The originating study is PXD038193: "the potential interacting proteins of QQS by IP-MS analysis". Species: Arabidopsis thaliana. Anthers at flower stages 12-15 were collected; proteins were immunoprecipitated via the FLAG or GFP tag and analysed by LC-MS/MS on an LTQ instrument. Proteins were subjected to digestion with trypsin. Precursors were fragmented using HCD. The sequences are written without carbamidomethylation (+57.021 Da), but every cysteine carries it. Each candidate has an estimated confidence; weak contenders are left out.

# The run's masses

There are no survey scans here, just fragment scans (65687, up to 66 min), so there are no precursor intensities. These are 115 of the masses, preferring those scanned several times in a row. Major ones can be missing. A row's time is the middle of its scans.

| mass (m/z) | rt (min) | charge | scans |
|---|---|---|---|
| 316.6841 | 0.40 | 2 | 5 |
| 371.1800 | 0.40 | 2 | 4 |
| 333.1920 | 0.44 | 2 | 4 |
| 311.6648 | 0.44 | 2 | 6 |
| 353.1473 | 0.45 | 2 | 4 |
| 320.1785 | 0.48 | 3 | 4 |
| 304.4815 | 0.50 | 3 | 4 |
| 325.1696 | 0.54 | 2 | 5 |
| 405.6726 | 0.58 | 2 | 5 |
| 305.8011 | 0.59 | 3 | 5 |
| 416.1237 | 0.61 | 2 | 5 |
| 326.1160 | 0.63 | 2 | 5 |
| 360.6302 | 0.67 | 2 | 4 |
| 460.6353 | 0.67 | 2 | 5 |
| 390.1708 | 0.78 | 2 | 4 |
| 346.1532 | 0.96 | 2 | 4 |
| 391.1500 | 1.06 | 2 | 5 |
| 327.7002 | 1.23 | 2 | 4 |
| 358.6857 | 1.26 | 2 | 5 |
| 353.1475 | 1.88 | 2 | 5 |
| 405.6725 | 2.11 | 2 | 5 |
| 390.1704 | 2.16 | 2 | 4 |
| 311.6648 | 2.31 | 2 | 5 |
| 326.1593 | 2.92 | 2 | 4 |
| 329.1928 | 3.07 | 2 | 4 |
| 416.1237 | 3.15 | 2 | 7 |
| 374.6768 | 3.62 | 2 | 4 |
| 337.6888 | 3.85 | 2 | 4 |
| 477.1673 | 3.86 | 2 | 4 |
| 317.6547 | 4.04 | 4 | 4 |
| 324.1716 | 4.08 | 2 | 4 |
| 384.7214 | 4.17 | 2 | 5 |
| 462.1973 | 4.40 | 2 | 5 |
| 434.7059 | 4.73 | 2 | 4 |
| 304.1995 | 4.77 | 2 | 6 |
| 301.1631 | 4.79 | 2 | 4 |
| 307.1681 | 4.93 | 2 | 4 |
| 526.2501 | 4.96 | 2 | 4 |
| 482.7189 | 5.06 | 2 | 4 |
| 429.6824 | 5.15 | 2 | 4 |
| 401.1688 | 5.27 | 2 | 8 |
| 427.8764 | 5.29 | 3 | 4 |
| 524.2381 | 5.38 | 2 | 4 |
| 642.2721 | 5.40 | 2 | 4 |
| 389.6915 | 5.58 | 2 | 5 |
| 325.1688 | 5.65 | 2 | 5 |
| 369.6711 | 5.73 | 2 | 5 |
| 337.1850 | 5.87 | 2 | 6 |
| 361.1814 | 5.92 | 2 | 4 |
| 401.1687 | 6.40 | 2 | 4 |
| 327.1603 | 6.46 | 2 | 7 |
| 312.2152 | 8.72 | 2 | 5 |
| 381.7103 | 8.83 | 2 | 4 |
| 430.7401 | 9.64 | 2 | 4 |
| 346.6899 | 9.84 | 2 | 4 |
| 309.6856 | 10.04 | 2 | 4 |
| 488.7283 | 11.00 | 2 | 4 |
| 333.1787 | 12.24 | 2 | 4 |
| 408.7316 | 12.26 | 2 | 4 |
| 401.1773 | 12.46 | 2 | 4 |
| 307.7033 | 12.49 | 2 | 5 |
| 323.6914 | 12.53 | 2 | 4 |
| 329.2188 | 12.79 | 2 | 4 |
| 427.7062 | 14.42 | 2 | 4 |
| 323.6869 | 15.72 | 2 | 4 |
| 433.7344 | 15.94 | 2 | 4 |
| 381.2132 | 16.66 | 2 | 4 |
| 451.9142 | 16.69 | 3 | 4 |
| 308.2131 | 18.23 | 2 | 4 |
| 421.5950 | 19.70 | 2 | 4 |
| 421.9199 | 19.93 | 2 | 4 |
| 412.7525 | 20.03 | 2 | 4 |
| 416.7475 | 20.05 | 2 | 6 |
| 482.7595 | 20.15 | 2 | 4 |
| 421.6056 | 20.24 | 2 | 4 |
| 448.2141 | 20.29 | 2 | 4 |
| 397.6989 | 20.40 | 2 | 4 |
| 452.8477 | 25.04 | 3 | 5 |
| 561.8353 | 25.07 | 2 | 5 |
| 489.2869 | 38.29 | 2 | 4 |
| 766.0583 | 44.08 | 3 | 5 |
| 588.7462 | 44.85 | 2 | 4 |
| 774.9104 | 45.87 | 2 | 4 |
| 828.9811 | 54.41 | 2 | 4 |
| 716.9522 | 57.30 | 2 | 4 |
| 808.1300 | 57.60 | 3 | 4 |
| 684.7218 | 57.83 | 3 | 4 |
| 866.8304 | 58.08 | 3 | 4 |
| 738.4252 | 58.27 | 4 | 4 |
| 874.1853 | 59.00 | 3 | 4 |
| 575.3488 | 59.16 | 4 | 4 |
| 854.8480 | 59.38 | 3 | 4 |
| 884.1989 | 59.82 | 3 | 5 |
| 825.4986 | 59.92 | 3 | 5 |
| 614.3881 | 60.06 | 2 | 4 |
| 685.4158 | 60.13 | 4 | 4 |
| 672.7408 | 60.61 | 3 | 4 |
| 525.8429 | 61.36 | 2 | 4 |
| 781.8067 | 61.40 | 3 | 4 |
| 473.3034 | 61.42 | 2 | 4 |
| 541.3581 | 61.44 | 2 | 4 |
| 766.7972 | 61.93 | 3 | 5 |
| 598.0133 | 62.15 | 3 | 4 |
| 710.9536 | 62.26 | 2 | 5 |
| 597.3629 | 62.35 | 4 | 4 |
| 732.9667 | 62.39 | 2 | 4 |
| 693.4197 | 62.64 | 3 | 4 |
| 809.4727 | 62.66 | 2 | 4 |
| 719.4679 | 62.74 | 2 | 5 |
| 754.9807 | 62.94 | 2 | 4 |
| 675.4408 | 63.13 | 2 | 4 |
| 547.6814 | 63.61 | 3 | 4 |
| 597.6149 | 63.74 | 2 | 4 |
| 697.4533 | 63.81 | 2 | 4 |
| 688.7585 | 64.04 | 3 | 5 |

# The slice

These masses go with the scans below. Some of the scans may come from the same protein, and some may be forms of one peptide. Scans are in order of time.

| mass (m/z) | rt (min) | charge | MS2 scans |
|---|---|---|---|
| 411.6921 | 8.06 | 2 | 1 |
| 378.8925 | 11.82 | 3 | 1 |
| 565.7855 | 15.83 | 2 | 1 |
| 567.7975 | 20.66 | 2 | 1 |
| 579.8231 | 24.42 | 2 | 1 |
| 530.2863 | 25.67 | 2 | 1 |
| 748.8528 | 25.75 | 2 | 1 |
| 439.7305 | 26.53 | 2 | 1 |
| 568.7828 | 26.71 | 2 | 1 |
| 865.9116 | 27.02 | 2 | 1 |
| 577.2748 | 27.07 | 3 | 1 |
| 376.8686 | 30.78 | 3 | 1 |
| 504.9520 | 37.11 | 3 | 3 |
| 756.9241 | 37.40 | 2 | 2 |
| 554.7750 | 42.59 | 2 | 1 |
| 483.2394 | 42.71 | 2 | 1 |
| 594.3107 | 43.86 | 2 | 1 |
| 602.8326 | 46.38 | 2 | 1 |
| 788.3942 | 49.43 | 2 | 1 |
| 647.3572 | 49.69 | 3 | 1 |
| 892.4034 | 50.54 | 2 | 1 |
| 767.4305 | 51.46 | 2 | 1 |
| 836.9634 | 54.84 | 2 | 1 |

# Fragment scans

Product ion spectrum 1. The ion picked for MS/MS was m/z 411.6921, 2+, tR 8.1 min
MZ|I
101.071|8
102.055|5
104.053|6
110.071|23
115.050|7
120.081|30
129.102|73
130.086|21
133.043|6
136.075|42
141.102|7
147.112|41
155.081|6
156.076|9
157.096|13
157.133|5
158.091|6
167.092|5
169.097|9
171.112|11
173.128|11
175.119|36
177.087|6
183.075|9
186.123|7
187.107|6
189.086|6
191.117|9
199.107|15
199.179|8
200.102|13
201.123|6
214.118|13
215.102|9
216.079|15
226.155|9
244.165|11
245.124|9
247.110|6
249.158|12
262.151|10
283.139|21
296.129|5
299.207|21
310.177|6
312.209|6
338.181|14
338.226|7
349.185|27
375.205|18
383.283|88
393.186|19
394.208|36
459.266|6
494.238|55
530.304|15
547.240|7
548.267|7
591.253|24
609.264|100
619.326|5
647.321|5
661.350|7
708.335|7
Call: GGVDTMSR
Probability: 99%
Also possible: nothing close
Source protein: hypothetical protein (At3g55290, A0A654FFZ1)
Marked peaks: 175.12 y1, 262.15 y2, 393.19 y3, 494.24 y4, 609.26 y5, 708.34 y6, 115.05 b2, 214.12 b3, 158.09 y1-NH3, 245.12 y2-NH3, 591.25 y5-H2O, 296.13 y5-H2O^2, 186.12 a3, 104.05 immonium M

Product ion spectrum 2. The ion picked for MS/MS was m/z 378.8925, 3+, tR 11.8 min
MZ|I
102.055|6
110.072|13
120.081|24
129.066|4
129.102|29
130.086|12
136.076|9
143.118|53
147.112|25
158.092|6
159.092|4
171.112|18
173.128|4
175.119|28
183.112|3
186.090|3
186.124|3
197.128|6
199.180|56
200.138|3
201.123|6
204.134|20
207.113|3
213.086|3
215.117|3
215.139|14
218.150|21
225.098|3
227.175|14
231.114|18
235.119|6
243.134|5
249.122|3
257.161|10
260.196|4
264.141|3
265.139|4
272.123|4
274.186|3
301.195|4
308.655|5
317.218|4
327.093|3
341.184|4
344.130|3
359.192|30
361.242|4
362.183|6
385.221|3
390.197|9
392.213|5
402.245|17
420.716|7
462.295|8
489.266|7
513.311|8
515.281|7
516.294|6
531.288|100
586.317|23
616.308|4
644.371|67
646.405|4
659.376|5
Call: KPHLGIVGDAK
Probability: 90%
Also possible: nothing close
Source protein: 2-hydroxyacyl-CoA lyase (HACL, Q9LF46)
Marked peaks: 147.11 y1, 218.15 y2, 390.20 y4, 489.27 y5, 659.38 y7, 646.41 b6, 129.10 y1-H2O, 130.09 y1-NH3, 200.14 y2-H2O, 201.12 y2-NH3, 516.29 b5-NH3, 110.07 immonium H

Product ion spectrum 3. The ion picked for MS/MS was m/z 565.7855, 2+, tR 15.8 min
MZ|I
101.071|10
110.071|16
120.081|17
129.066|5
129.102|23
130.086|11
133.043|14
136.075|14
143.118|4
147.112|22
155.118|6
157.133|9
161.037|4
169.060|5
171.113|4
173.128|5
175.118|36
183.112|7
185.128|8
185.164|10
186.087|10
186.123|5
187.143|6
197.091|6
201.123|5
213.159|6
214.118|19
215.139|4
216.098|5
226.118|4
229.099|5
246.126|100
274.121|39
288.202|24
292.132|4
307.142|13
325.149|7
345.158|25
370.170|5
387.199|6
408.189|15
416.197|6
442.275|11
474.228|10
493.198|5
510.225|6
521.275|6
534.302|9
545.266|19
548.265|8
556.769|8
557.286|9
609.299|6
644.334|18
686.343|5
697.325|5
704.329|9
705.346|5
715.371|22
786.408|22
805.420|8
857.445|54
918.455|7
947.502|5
Call: CIAAAVASPDR
Probability: 99%
Also possible: nothing close
Source protein: 2-hydroxyacyl-CoA lyase (HACL, Q9LF46)
Marked peaks: 175.12 y1, 387.20 y3, 474.23 y4, 545.27 y5, 644.33 y6, 715.37 y7, 786.41 y8, 857.45 y9, 274.12 b2, 345.16 b3, 416.20 b4, 370.17 y3-NH3, 133.04 a1, 246.13 a2, 143.12 internal AV-CO, 157.13 internal IA-CO, 171.11 internal AV, 185.13 internal IA, 214.12 internal AAA

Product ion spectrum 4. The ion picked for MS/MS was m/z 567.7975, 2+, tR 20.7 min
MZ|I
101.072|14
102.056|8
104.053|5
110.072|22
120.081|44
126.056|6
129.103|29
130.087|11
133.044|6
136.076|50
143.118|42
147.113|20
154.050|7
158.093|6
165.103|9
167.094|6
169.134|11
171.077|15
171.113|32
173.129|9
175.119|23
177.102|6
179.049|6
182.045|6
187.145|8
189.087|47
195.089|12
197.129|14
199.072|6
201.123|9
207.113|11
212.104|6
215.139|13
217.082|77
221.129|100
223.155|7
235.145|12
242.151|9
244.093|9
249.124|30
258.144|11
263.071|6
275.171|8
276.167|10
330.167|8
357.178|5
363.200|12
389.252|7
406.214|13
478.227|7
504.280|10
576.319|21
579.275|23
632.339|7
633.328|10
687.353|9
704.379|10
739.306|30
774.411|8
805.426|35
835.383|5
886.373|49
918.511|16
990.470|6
Call: SEITQGLMQK
Probability: 99%
Also possible: nothing close
Source protein: hypothetical protein (At3g55290, A0A654FFZ1)
Marked peaks: 147.11 y1, 275.17 y2, 406.21 y3, 576.32 y5, 704.38 y6, 805.43 y7, 918.51 y8, 217.08 b2, 330.17 b3, 129.10 y1-H2O, 130.09 y1-NH3, 258.14 y2-NH3, 687.35 y6-NH3, 199.07 b2-H2O, 189.09 a2, 101.07 immonium Q, 102.06 immonium E, 104.05 immonium M

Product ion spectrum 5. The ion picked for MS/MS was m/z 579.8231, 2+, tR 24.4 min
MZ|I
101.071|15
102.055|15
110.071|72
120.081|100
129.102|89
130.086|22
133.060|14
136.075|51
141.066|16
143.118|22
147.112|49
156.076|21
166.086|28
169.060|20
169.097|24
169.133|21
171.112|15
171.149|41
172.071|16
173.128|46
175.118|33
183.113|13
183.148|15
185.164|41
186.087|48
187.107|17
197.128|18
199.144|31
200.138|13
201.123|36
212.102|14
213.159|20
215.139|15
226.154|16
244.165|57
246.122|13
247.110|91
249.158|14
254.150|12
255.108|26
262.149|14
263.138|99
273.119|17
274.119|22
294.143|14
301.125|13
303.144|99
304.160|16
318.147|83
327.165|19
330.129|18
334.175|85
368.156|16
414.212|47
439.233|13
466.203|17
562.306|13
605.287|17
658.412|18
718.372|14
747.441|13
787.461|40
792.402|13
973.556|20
Call: ANSVELLSTPK
Probability: 99%
Also possible: nothing close
Source protein: Protein FORGETTER 1 (FGT1, F4IF36)
Marked peaks: 147.11 y1, 244.17 y2, 658.41 y6, 787.46 y7, 973.56 y9, 186.09 b2, 273.12 b3, 129.10 y1-H2O, 130.09 y1-NH3, 226.15 y2-H2O, 169.06 b2-NH3, 255.11 b3-H2O, 102.06 immonium E

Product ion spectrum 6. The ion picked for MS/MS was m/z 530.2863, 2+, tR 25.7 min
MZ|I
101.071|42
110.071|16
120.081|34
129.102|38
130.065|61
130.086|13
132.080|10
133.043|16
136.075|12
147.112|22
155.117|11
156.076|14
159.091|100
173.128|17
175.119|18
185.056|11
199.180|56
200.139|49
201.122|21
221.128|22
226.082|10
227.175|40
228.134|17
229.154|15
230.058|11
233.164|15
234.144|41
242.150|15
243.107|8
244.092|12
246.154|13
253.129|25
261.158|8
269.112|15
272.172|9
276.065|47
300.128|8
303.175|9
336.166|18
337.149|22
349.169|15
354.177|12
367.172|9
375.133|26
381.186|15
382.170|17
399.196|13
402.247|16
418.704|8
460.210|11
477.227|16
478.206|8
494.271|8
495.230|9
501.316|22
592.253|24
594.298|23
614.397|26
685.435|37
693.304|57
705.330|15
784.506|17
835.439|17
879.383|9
Call: CDVALVVGAR
Probability: 99%
Also possible: nothing close
Source protein: 2-hydroxyacyl-CoA lyase (HACL, Q9LF46)
Marked peaks: 175.12 y1, 246.15 y2, 303.18 y3, 402.25 y4, 501.32 y5, 614.40 y6, 685.44 y7, 784.51 y8, 276.07 b2, 375.13 b3, 133.04 a1

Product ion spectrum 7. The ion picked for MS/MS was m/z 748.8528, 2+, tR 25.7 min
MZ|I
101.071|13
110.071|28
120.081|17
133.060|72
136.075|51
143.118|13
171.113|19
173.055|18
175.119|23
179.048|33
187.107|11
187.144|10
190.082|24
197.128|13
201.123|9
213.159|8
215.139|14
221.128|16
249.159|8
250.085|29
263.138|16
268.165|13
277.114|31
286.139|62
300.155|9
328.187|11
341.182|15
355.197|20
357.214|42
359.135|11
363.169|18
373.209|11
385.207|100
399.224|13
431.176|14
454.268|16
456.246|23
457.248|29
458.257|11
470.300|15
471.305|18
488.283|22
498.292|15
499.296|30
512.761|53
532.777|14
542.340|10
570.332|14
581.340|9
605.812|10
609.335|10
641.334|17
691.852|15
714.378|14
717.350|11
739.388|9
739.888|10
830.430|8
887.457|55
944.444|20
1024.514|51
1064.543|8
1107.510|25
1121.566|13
Call: YLIHDSSQYISGN
Probability: 70%
Also possible: nothing close
Source protein: hypothetical protein (At3g55290, A0A654FFZ1), if the peptide is right
Marked peaks: 133.06 y1, 190.08 y2, 277.11 y3, 944.44 b8, 1107.51 b9, 173.06 y2-NH3, 249.16 a2, 101.07 immonium Q, 110.07 immonium H, 136.08 immonium Y

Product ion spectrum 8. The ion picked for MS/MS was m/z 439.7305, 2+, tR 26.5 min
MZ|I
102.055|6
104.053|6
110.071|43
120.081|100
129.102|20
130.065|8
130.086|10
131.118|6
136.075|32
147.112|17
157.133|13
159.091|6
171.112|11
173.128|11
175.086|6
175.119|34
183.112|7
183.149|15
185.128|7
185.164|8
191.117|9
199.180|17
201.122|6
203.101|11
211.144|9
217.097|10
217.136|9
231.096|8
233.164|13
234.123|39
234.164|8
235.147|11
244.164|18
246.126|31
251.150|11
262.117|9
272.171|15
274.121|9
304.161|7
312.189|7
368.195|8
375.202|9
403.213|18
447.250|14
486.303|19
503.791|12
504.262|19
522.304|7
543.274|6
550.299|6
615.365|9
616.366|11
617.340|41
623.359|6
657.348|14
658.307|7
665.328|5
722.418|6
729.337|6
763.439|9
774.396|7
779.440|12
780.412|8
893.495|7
Call: NFLTPMR
Probability: 90%
Also possible: nothing close
Source protein: 2-hydroxyacyl-CoA lyase (HACL, Q9LF46)
Marked peaks: 175.12 y1, 403.21 y3, 504.26 y4, 617.34 y5, 262.12 b2, 375.20 b3, 234.12 a2, 312.19 internal LTP, 104.05 immonium M, 120.08 immonium F

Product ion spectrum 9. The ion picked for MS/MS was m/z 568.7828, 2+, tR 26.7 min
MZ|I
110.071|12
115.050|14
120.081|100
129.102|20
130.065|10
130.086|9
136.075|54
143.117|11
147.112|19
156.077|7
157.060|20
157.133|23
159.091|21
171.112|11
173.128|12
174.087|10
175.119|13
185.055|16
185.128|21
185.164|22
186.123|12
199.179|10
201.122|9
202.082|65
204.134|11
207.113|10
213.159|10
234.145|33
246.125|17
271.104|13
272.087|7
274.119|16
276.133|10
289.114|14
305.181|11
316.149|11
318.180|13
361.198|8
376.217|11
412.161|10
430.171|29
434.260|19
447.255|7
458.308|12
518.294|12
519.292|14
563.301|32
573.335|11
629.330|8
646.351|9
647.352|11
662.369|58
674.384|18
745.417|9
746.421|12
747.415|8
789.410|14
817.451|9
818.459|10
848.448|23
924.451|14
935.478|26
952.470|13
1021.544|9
Call: SNSWVESISK
Probability: 99%
Also possible: nothing close
Source protein: 2-hydroxyacyl-CoA lyase (HACL, Q9LF46)
Marked peaks: 147.11 y1, 234.15 y2, 434.26 y4, 563.30 y5, 662.37 y6, 848.45 y7, 935.48 y8, 202.08 b2, 289.11 b3, 129.10 y1-H2O, 130.09 y1-NH3, 185.06 b2-NH3, 271.10 b3-H2O, 272.09 b3-NH3, 174.09 a2, 316.15 internal VES, 159.09 immonium W

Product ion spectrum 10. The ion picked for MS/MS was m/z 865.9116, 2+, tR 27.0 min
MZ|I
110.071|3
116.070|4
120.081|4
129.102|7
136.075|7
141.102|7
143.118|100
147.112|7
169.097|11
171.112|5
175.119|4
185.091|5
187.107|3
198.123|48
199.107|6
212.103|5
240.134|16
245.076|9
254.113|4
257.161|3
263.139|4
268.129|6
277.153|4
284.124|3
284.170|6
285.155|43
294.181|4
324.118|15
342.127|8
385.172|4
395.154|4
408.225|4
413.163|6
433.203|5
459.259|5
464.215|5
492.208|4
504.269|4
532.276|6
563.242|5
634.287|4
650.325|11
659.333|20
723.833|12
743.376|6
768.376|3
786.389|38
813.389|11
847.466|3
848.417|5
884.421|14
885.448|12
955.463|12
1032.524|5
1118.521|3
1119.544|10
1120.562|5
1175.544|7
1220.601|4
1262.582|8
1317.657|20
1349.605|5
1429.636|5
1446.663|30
Call: EDPAPTSFVPNAGYHK picked at isotope +1
Probability: 99%
Also possible: nothing close
Source protein: 2-hydroxyacyl-CoA lyase (HACL, Q9LF46)
Marked peaks: 147.11 y1, 284.17 y2, 786.39 y7, 885.45 y8, 1032.52 y9, 1119.54 y10, 1220.60 y11, 1317.66 y12, 659.33 y12^2, 743.38 y14^2, 245.08 b2, 342.13 b3, 413.16 b4, 1446.66 b14, 129.10 y1-H2O, 650.33 y12-H2O^2, 324.12 b3-H2O, 395.15 b4-H2O, 492.21 b5-H2O, 1429.64 b14-NH3, 385.17 a4, 284.12 internal DPA, 433.20 internal PTSF, 532.28 internal PTSFV, 110.07 immonium H, 120.08 immonium F, 136.08 immonium Y

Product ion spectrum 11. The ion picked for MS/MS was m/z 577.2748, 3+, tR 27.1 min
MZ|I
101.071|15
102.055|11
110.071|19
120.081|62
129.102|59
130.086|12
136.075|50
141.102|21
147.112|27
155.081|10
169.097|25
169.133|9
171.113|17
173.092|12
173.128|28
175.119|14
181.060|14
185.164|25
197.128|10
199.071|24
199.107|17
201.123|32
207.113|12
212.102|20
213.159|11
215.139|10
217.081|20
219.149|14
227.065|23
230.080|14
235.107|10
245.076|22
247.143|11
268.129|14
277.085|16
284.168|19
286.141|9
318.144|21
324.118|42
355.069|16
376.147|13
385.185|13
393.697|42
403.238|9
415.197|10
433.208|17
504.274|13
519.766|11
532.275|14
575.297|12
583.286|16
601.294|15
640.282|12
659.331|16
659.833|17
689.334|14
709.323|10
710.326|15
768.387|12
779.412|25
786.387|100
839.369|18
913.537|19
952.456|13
Call: EDPAPTSFVPNAGYHK
Probability: 90%
Also possible: nothing close
Source protein: 2-hydroxyacyl-CoA lyase (HACL, Q9LF46)
Marked peaks: 147.11 y1, 284.17 y2, 575.30 y5, 689.33 y6, 786.39 y7, 393.70 y7^2, 659.33 y12^2, 245.08 b2, 129.10 y1-H2O, 130.09 y1-NH3, 385.19 y7-NH3^2, 227.07 b2-H2O, 324.12 b3-H2O, 102.06 a1, 217.08 a2, 268.13 internal PTS-H2O, 286.14 internal PTS, 433.21 internal PTSF, 532.28 internal PTSFV, 601.29 internal PAPTSF, 640.28 internal PNAGYH, 110.07 immonium H, 120.08 immonium F, 136.08 immonium Y, 659.83 y12^2 13C

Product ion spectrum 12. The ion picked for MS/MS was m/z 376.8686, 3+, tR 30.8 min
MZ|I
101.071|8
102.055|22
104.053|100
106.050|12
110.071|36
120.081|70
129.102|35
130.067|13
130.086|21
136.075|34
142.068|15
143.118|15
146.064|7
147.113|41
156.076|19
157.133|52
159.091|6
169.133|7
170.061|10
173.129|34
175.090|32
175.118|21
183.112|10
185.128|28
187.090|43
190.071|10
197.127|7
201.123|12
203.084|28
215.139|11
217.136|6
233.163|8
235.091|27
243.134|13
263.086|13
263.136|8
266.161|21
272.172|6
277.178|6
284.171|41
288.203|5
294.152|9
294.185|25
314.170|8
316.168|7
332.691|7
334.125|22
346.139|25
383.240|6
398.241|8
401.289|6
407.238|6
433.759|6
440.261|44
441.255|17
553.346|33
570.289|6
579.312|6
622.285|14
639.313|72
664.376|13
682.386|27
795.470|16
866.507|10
Call: MMALELGVHK
Probability: 65%
Also possible: MMAIELGVHK - 35%
These differ only by I and L, which have the same mass.
Source protein: hypothetical protein (At3g55290, A0A654FFZ1)
Marked peaks, taking the likeliest candidate: 147.11 y1, 284.17 y2, 383.24 y3, 440.26 y4, 553.35 y5, 277.18 y5^2, 682.39 y6, 795.47 y7, 398.24 y7^2, 866.51 y8, 433.76 y8^2, 263.09 b2, 334.13 b3, 129.10 y1-H2O, 130.09 y1-NH3, 266.16 y2-H2O, 664.38 y6-H2O, 332.69 y6-H2O^2, 235.09 a2, 314.17 internal ALE, 316.17 internal MAL, 407.24 internal LGVH, 102.06 immonium E, 104.05 immonium M, 110.07 immonium H

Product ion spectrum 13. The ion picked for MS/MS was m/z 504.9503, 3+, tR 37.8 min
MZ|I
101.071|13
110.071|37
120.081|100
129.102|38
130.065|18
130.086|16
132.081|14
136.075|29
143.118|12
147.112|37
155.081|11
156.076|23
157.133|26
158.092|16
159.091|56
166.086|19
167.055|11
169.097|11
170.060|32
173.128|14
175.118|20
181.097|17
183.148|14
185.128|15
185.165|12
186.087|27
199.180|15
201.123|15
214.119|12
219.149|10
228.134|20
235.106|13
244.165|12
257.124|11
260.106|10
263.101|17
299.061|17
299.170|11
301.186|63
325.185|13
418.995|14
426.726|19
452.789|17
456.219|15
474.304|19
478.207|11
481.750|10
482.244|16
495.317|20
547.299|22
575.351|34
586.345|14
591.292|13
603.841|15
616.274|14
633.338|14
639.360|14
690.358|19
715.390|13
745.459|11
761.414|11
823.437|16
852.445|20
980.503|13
Call: VQQTVDPGLTSLVR
Probability: 90%
Also possible: nothing close
Source protein: hypothetical protein (At3g55290, A0A654FFZ1)
Marked peaks: 175.12 y1, 474.30 y4, 575.35 y5, 745.46 y7, 228.13 b2, 158.09 y1-NH3, 101.07 immonium Q
Likely co-fragmented peptide: VNNAGVANALIQHEWRPK [z=4] - 147.11 y1, 214.12 b2, 244.17 y2, 456.22 b5, 586.35 y4, 715.39 y5, 852.45 y6, 980.50 y7

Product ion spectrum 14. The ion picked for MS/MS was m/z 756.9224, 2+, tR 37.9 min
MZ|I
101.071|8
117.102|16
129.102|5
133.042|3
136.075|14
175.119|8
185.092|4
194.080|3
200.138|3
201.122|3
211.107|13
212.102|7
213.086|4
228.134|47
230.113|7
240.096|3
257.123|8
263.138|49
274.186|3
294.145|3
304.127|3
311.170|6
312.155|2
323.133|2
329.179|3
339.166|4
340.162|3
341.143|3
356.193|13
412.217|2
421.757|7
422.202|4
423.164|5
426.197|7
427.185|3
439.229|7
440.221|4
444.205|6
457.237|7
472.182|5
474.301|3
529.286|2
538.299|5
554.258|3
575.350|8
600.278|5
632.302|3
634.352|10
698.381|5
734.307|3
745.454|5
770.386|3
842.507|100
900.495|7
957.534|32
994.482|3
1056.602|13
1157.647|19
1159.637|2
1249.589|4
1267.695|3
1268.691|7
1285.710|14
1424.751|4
Same neutral mass as scan 13, in a different charge state and at about the same time. Recurring here: that scan's b2, y1, y4, y5 and y7.
Call: VQQTVDPGLTSLVR
Probability: 99%
Also possible: nothing close
Source protein: hypothetical protein (At3g55290, A0A654FFZ1)
Marked peaks: 175.12 y1, 274.19 y2, 474.30 y4, 575.35 y5, 745.45 y7, 842.51 y8, 421.76 y8^2, 957.53 y9, 1056.60 y10, 1157.65 y11, 1285.71 y12, 228.13 b2, 356.19 b3, 457.24 b4, 1267.70 y12-H2O, 1268.69 y12-NH3, 634.35 y12-H2O^2, 698.38 y13-H2O^2, 211.11 b2-NH3, 339.17 b3-NH3, 439.23 b4-H2O, 538.30 b5-H2O, 200.14 a2, 185.09 internal DP-CO, 201.12 internal TV, 212.10 internal QT-H2O, 213.09 internal DP, 230.11 internal QT, 257.12 internal QQ, 311.17 internal QTV-H2O, 312.16 internal VDP, 329.18 internal QTV, 444.21 internal QTVD, 101.07 immonium Q

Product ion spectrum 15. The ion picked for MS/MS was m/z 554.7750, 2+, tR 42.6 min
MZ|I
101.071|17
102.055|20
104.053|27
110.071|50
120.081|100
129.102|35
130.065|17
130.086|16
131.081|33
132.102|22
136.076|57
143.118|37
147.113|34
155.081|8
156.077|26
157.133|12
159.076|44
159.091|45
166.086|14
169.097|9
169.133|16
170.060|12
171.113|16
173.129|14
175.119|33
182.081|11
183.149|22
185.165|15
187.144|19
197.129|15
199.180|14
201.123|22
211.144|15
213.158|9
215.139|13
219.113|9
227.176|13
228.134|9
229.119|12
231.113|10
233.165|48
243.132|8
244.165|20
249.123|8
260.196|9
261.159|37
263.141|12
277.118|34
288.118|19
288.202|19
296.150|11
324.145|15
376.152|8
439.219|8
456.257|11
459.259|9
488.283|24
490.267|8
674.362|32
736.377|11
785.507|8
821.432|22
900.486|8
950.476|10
Call: SAEFWAELR
Probability: 99%
Also possible: nothing close
Source protein: Protein FORGETTER 1 (FGT1, F4IF36)
Marked peaks: 175.12 y1, 288.20 y2, 488.28 y4, 674.36 y5, 821.43 y6, 950.48 y7, 159.08 b2, 288.12 b3, 131.08 a2, 102.06 immonium E, 120.08 immonium F, 159.09 immonium W

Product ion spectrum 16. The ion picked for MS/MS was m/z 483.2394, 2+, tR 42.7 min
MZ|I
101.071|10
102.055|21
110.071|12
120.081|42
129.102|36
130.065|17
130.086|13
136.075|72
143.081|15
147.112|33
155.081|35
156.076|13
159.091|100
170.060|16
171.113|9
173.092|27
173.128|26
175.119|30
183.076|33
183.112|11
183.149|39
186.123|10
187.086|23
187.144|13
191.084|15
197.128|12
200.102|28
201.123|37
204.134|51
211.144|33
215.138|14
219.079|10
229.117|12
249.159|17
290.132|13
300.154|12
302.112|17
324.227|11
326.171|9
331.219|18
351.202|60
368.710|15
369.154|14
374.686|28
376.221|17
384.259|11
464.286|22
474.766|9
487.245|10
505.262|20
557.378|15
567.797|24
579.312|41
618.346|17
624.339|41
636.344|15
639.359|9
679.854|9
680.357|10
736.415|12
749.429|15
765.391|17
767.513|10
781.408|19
Call: EAWDIFGK
Probability: 99%
Also possible: nothing close
Source protein: hypothetical protein (At3g55290, A0A654FFZ1)
Marked peaks: 147.11 y1, 204.13 y2, 351.20 y3, 464.29 y4, 579.31 y5, 765.39 y6, 129.10 y1-H2O, 130.09 y1-NH3, 186.12 y2-H2O, 374.69 y6-NH3^2, 183.08 b2-H2O, 369.15 b3-H2O, 102.06 a1, 173.09 a2, 120.08 immonium F, 159.09 immonium W

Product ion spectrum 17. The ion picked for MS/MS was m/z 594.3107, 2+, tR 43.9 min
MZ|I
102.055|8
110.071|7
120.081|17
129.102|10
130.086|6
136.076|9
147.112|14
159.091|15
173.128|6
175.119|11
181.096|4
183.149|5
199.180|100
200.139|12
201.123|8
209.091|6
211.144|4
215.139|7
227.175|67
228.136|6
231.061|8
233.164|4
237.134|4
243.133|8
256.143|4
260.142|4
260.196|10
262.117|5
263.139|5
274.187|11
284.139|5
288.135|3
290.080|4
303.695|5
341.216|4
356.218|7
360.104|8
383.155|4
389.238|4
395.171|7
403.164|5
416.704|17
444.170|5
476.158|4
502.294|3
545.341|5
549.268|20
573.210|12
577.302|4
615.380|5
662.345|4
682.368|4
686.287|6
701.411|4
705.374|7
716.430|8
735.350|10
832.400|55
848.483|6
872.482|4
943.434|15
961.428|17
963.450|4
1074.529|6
Call: LLEPWCELK
Probability: 99%
Also possible: nothing close
Source protein: hypothetical protein (At3g55290, A0A654FFZ1)
Marked peaks: 147.11 y1, 260.20 y2, 389.24 y3, 549.27 y4, 735.35 y5, 832.40 y6, 416.70 y6^2, 1074.53 y8, 227.18 b2, 356.22 b3, 129.10 y1-H2O, 130.09 y1-NH3, 943.43 y7-H2O, 199.18 a2, 215.14 internal LE-CO, 243.13 internal LE, 256.14 internal PW-CO, 284.14 internal PW, 290.08 internal CE, 403.16 internal CEL, 444.17 internal PWC, 476.16 internal WCE, 573.21 internal EPWC, 102.06 immonium E, 159.09 immonium W

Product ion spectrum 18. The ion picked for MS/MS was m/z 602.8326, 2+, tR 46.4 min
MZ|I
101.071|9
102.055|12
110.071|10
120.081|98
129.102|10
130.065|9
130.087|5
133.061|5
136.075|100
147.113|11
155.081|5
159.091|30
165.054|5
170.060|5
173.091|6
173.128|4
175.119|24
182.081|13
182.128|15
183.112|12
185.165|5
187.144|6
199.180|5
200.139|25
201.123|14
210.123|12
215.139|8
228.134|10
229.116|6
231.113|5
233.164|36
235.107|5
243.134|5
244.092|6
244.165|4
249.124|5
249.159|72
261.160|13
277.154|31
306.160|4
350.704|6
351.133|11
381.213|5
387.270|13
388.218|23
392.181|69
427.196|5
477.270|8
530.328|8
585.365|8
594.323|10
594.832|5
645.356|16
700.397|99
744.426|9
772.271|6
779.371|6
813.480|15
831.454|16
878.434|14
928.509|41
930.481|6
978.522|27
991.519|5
Call: YLDIPTDVLR
Probability: 99%
Also possible: nothing close
Source protein: 2-hydroxyacyl-CoA lyase (HACL, Q9LF46)
Marked peaks: 175.12 y1, 387.27 y3, 700.40 y6, 350.70 y6^2, 813.48 y7, 928.51 y8, 277.15 b2, 392.18 b3, 249.16 a2, 594.32 p-NH3^2, 201.12 internal LD-CO, 229.12 internal LD, 136.08 immonium Y

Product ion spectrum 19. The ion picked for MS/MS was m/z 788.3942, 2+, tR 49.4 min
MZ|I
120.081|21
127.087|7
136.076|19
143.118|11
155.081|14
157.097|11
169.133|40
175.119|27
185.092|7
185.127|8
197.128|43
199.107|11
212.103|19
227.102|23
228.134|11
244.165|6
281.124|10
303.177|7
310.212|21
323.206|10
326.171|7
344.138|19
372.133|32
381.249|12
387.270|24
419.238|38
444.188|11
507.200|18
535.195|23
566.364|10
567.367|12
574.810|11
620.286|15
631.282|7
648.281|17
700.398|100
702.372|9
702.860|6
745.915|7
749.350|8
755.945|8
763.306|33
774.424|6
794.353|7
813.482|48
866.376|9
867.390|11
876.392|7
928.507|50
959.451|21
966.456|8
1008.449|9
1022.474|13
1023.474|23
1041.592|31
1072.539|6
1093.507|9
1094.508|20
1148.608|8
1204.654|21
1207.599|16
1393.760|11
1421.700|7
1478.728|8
Against scan 18, this peptide measures about 371.12 Da heavier. Shared peaks include scan 18's y1, y3, y6, y7 and y8. Shifted by that mass: scan 18's b2 to 648.28 (b6 here), b3 to 763.31 (b7 here).
Call: PGGCYLDIPTDVLR
Probability: 99%
Also possible: nothing close
Source protein: 2-hydroxyacyl-CoA lyase (HACL, Q9LF46)
Marked peaks: 175.12 y1, 387.27 y3, 700.40 y6, 813.48 y7, 928.51 y8, 1041.59 y9, 1204.65 y10, 1421.70 y12, 1478.73 y13, 155.08 b2, 212.10 b3, 372.13 b4, 535.20 b5, 648.28 b6, 763.31 b7, 876.39 b8, 127.09 a2, 344.14 a4, 507.20 a5, 620.29 a6, 199.11 internal PT, 326.17 internal DIP, 136.08 immonium Y

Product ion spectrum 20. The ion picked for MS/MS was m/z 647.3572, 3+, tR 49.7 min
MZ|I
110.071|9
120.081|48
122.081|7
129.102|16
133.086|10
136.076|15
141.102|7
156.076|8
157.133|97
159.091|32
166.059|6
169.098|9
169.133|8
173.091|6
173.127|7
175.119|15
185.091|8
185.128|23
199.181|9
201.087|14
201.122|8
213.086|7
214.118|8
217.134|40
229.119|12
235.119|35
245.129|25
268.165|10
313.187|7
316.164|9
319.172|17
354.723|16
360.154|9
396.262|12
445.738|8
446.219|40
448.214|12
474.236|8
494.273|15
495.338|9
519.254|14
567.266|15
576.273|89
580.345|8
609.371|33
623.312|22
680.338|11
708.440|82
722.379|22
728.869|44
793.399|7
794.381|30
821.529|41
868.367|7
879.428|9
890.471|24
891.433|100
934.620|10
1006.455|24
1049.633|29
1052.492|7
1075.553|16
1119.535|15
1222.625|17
Call: KPAVVNVIIDPFAGAESGR
Probability: 99%
Also possible: nothing close
Source protein: 2-hydroxyacyl-CoA lyase (HACL, Q9LF46)
Marked peaks: 175.12 y1, 319.17 y3, 448.21 y4, 519.25 y5, 576.27 y6, 794.38 y8, 891.43 y9, 446.22 y9^2, 1006.46 y10, 1119.54 y11, 396.26 b4, 609.37 b6, 708.44 b7, 354.72 b7^2, 821.53 b8, 1049.63 b10, 141.10 internal PA-CO, 169.10 internal PA, 173.09 internal AE-CO, 185.09 internal DP-CO, 201.09 internal AE, 201.12 internal ID-CO, 213.09 internal DP, 214.12 internal VN, 217.13 internal PF-CO, 229.12 internal ID, 245.13 internal PF, 268.17 internal PAV, 313.19 internal VVN, 316.16 internal PFA, 360.15 internal DPF, 580.35 internal PAVVNV, 120.08 immonium F

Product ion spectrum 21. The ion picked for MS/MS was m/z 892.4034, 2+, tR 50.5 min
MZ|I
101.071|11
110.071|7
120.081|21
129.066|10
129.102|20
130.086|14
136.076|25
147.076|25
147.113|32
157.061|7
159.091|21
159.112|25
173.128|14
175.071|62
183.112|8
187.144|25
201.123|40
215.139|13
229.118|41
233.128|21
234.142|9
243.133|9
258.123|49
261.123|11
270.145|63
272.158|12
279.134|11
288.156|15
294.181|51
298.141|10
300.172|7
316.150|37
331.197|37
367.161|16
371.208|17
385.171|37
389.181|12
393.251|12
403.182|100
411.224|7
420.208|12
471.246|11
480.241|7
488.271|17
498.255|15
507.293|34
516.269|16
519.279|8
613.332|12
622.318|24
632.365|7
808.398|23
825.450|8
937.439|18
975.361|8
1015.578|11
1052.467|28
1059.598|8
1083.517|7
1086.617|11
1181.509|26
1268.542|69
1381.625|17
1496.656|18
Call: SSLDLSEDEWDNVFK
Probability: 99%
Also possible: nothing close
Source protein: hypothetical protein (At3g55290, A0A654FFZ1)
Marked peaks: 147.11 y1, 294.18 y2, 393.25 y3, 507.29 y4, 622.32 y5, 808.40 y6, 937.44 y7, 1052.47 y8, 1181.51 y9, 1268.54 y10, 1381.63 y11, 1496.66 y12, 175.07 b2, 288.16 b3, 403.18 b4, 516.27 b5, 129.10 y1-H2O, 130.09 y1-NH3, 157.06 b2-H2O, 270.15 b3-H2O, 385.17 b4-H2O, 498.26 b5-H2O, 147.08 a2, 488.27 a5, 173.13 internal SL-CO, 183.11 internal SL-H2O, 201.12 internal SL, 229.12 internal LD, 298.14 internal SLD-H2O, 316.15 internal SLD, 120.08 immonium F, 159.09 immonium W

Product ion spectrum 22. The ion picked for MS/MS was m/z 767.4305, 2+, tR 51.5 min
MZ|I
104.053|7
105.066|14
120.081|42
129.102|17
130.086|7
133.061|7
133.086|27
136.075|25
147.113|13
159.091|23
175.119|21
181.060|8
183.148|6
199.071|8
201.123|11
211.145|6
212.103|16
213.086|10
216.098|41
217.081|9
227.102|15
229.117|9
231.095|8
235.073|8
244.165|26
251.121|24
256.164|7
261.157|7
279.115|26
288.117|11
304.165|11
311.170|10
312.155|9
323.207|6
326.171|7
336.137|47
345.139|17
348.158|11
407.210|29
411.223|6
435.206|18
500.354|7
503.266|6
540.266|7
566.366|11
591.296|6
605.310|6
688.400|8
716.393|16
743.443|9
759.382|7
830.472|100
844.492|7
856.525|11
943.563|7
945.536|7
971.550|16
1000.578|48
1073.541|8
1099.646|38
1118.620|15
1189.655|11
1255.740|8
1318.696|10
Call: MFGVVGIPVTSLASR
Probability: 99%
Also possible: nothing close
Source protein: 2-hydroxyacyl-CoA lyase (HACL, Q9LF46)
Marked peaks: 175.12 y1, 830.47 y8, 943.56 y9, 1000.58 y10, 1099.65 y11, 1255.74 y13, 279.12 b2, 336.14 b3, 435.21 b4, 591.30 b6, 716.39 y7-NH3, 251.12 a2, 407.21 a4, 183.15 internal IP-CO, 201.12 internal VT, 211.15 internal IP, 256.16 internal GVV, 304.17 internal FGV, 104.05 immonium M, 120.08 immonium F

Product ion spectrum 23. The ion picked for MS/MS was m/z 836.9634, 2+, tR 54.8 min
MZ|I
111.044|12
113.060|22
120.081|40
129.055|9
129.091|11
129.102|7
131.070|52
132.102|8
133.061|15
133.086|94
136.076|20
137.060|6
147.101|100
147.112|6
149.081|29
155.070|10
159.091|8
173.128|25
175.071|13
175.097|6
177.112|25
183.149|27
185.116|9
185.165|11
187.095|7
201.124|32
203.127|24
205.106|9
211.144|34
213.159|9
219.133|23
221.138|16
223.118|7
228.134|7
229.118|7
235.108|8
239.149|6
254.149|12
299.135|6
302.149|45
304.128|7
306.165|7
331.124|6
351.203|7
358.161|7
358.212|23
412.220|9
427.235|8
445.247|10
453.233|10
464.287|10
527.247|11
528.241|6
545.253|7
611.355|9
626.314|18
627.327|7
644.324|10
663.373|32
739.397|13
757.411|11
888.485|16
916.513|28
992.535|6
Call: IVDSGATLPGVPIFSSL
Probability: 99%
Also possible: nothing close
Source protein: hypothetical protein (At3g55290, A0A654FFZ1)
Marked peaks: 132.10 y1, 219.13 y2, 306.17 y3, 453.23 y4, 663.37 y6, 916.51 y9, 213.16 b2, 644.32 b7, 757.41 b8, 201.12 y2-H2O, 626.31 b7-H2O, 739.40 b8-H2O, 992.54 b11-H2O, 185.17 a2, 254.15 internal PGV, 331.12 internal DSGA, 351.20 internal PGVP, 358.21 internal PIF, 445.25 internal PIFS, 464.29 internal PGVPI, 611.36 internal PGVPIF, 120.08 immonium F

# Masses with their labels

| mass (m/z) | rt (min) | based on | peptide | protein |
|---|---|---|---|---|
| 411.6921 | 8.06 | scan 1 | GGVDTMSR | hypothetical protein (A0A654FFZ1) |
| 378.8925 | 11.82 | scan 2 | KPHLGIVGDAK | HACL |
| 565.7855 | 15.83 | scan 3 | CIAAAVASPDR | HACL |
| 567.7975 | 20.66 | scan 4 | SEITQGLMQK | hypothetical protein (A0A654FFZ1) |
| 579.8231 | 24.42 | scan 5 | ANSVELLSTPK | FGT1 |
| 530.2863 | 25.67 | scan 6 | CDVALVVGAR | HACL |
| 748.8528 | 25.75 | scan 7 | YLIHDSSQYISGN (uncertain) | hypothetical protein (A0A654FFZ1), if the peptide is right |
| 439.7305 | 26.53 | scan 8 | NFLTPMR | HACL |
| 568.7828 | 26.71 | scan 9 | SNSWVESISK | HACL |
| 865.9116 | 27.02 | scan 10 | EDPAPTSFVPNAGYHK picked at isotope +1 | HACL |
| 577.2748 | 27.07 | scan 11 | EDPAPTSFVPNAGYHK | HACL |
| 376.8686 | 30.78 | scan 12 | MMALELGVHK (I or L uncertain) | hypothetical protein (A0A654FFZ1) |
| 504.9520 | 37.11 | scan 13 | VQQTVDPGLTSLVR | hypothetical protein (A0A654FFZ1) |
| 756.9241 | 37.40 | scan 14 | VQQTVDPGLTSLVR | hypothetical protein (A0A654FFZ1) |
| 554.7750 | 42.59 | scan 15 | SAEFWAELR | FGT1 |
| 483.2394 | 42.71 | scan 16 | EAWDIFGK | hypothetical protein (A0A654FFZ1) |
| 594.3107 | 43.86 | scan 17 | LLEPWCELK | hypothetical protein (A0A654FFZ1) |
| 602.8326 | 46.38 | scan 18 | YLDIPTDVLR | HACL |
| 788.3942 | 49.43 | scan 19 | PGGCYLDIPTDVLR | HACL |
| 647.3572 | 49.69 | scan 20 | KPAVVNVIIDPFAGAESGR | HACL |
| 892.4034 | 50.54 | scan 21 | SSLDLSEDEWDNVFK | hypothetical protein (A0A654FFZ1) |
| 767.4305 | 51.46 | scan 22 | MFGVVGIPVTSLASR | HACL |
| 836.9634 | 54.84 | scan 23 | IVDSGATLPGVPIFSSL | hypothetical protein (A0A654FFZ1) |

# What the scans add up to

- Scans 1, 4, 12, 13, 14, 16, 17, 21 and 23: 8 peptides of hypothetical protein (At3g55290, A0A654FFZ1). These scans cover residues 11-19, 94-101, 117-131, 181-198, 211-220, 235-248 and 264-280 of its 280 residues. Scan 7 may belong here too.
- Scans 2, 3, 6, 8, 9, 10, 11, 18, 19, 20 and 22: 10 peptides of 2-hydroxyacyl-CoA lyase (HACL, Q9LF46). These scans cover residues 30-44, 161-174, 276-285, 318-328, 348-357, 378-384, 439-449, 504-519 and 549-567 of its 572 residues.
- Scans 5 and 15: 2 peptides of Protein FORGETTER 1 (FGT1, F4IF36). These scans cover residues 515-523 and 1077-1087 of its 1295 residues.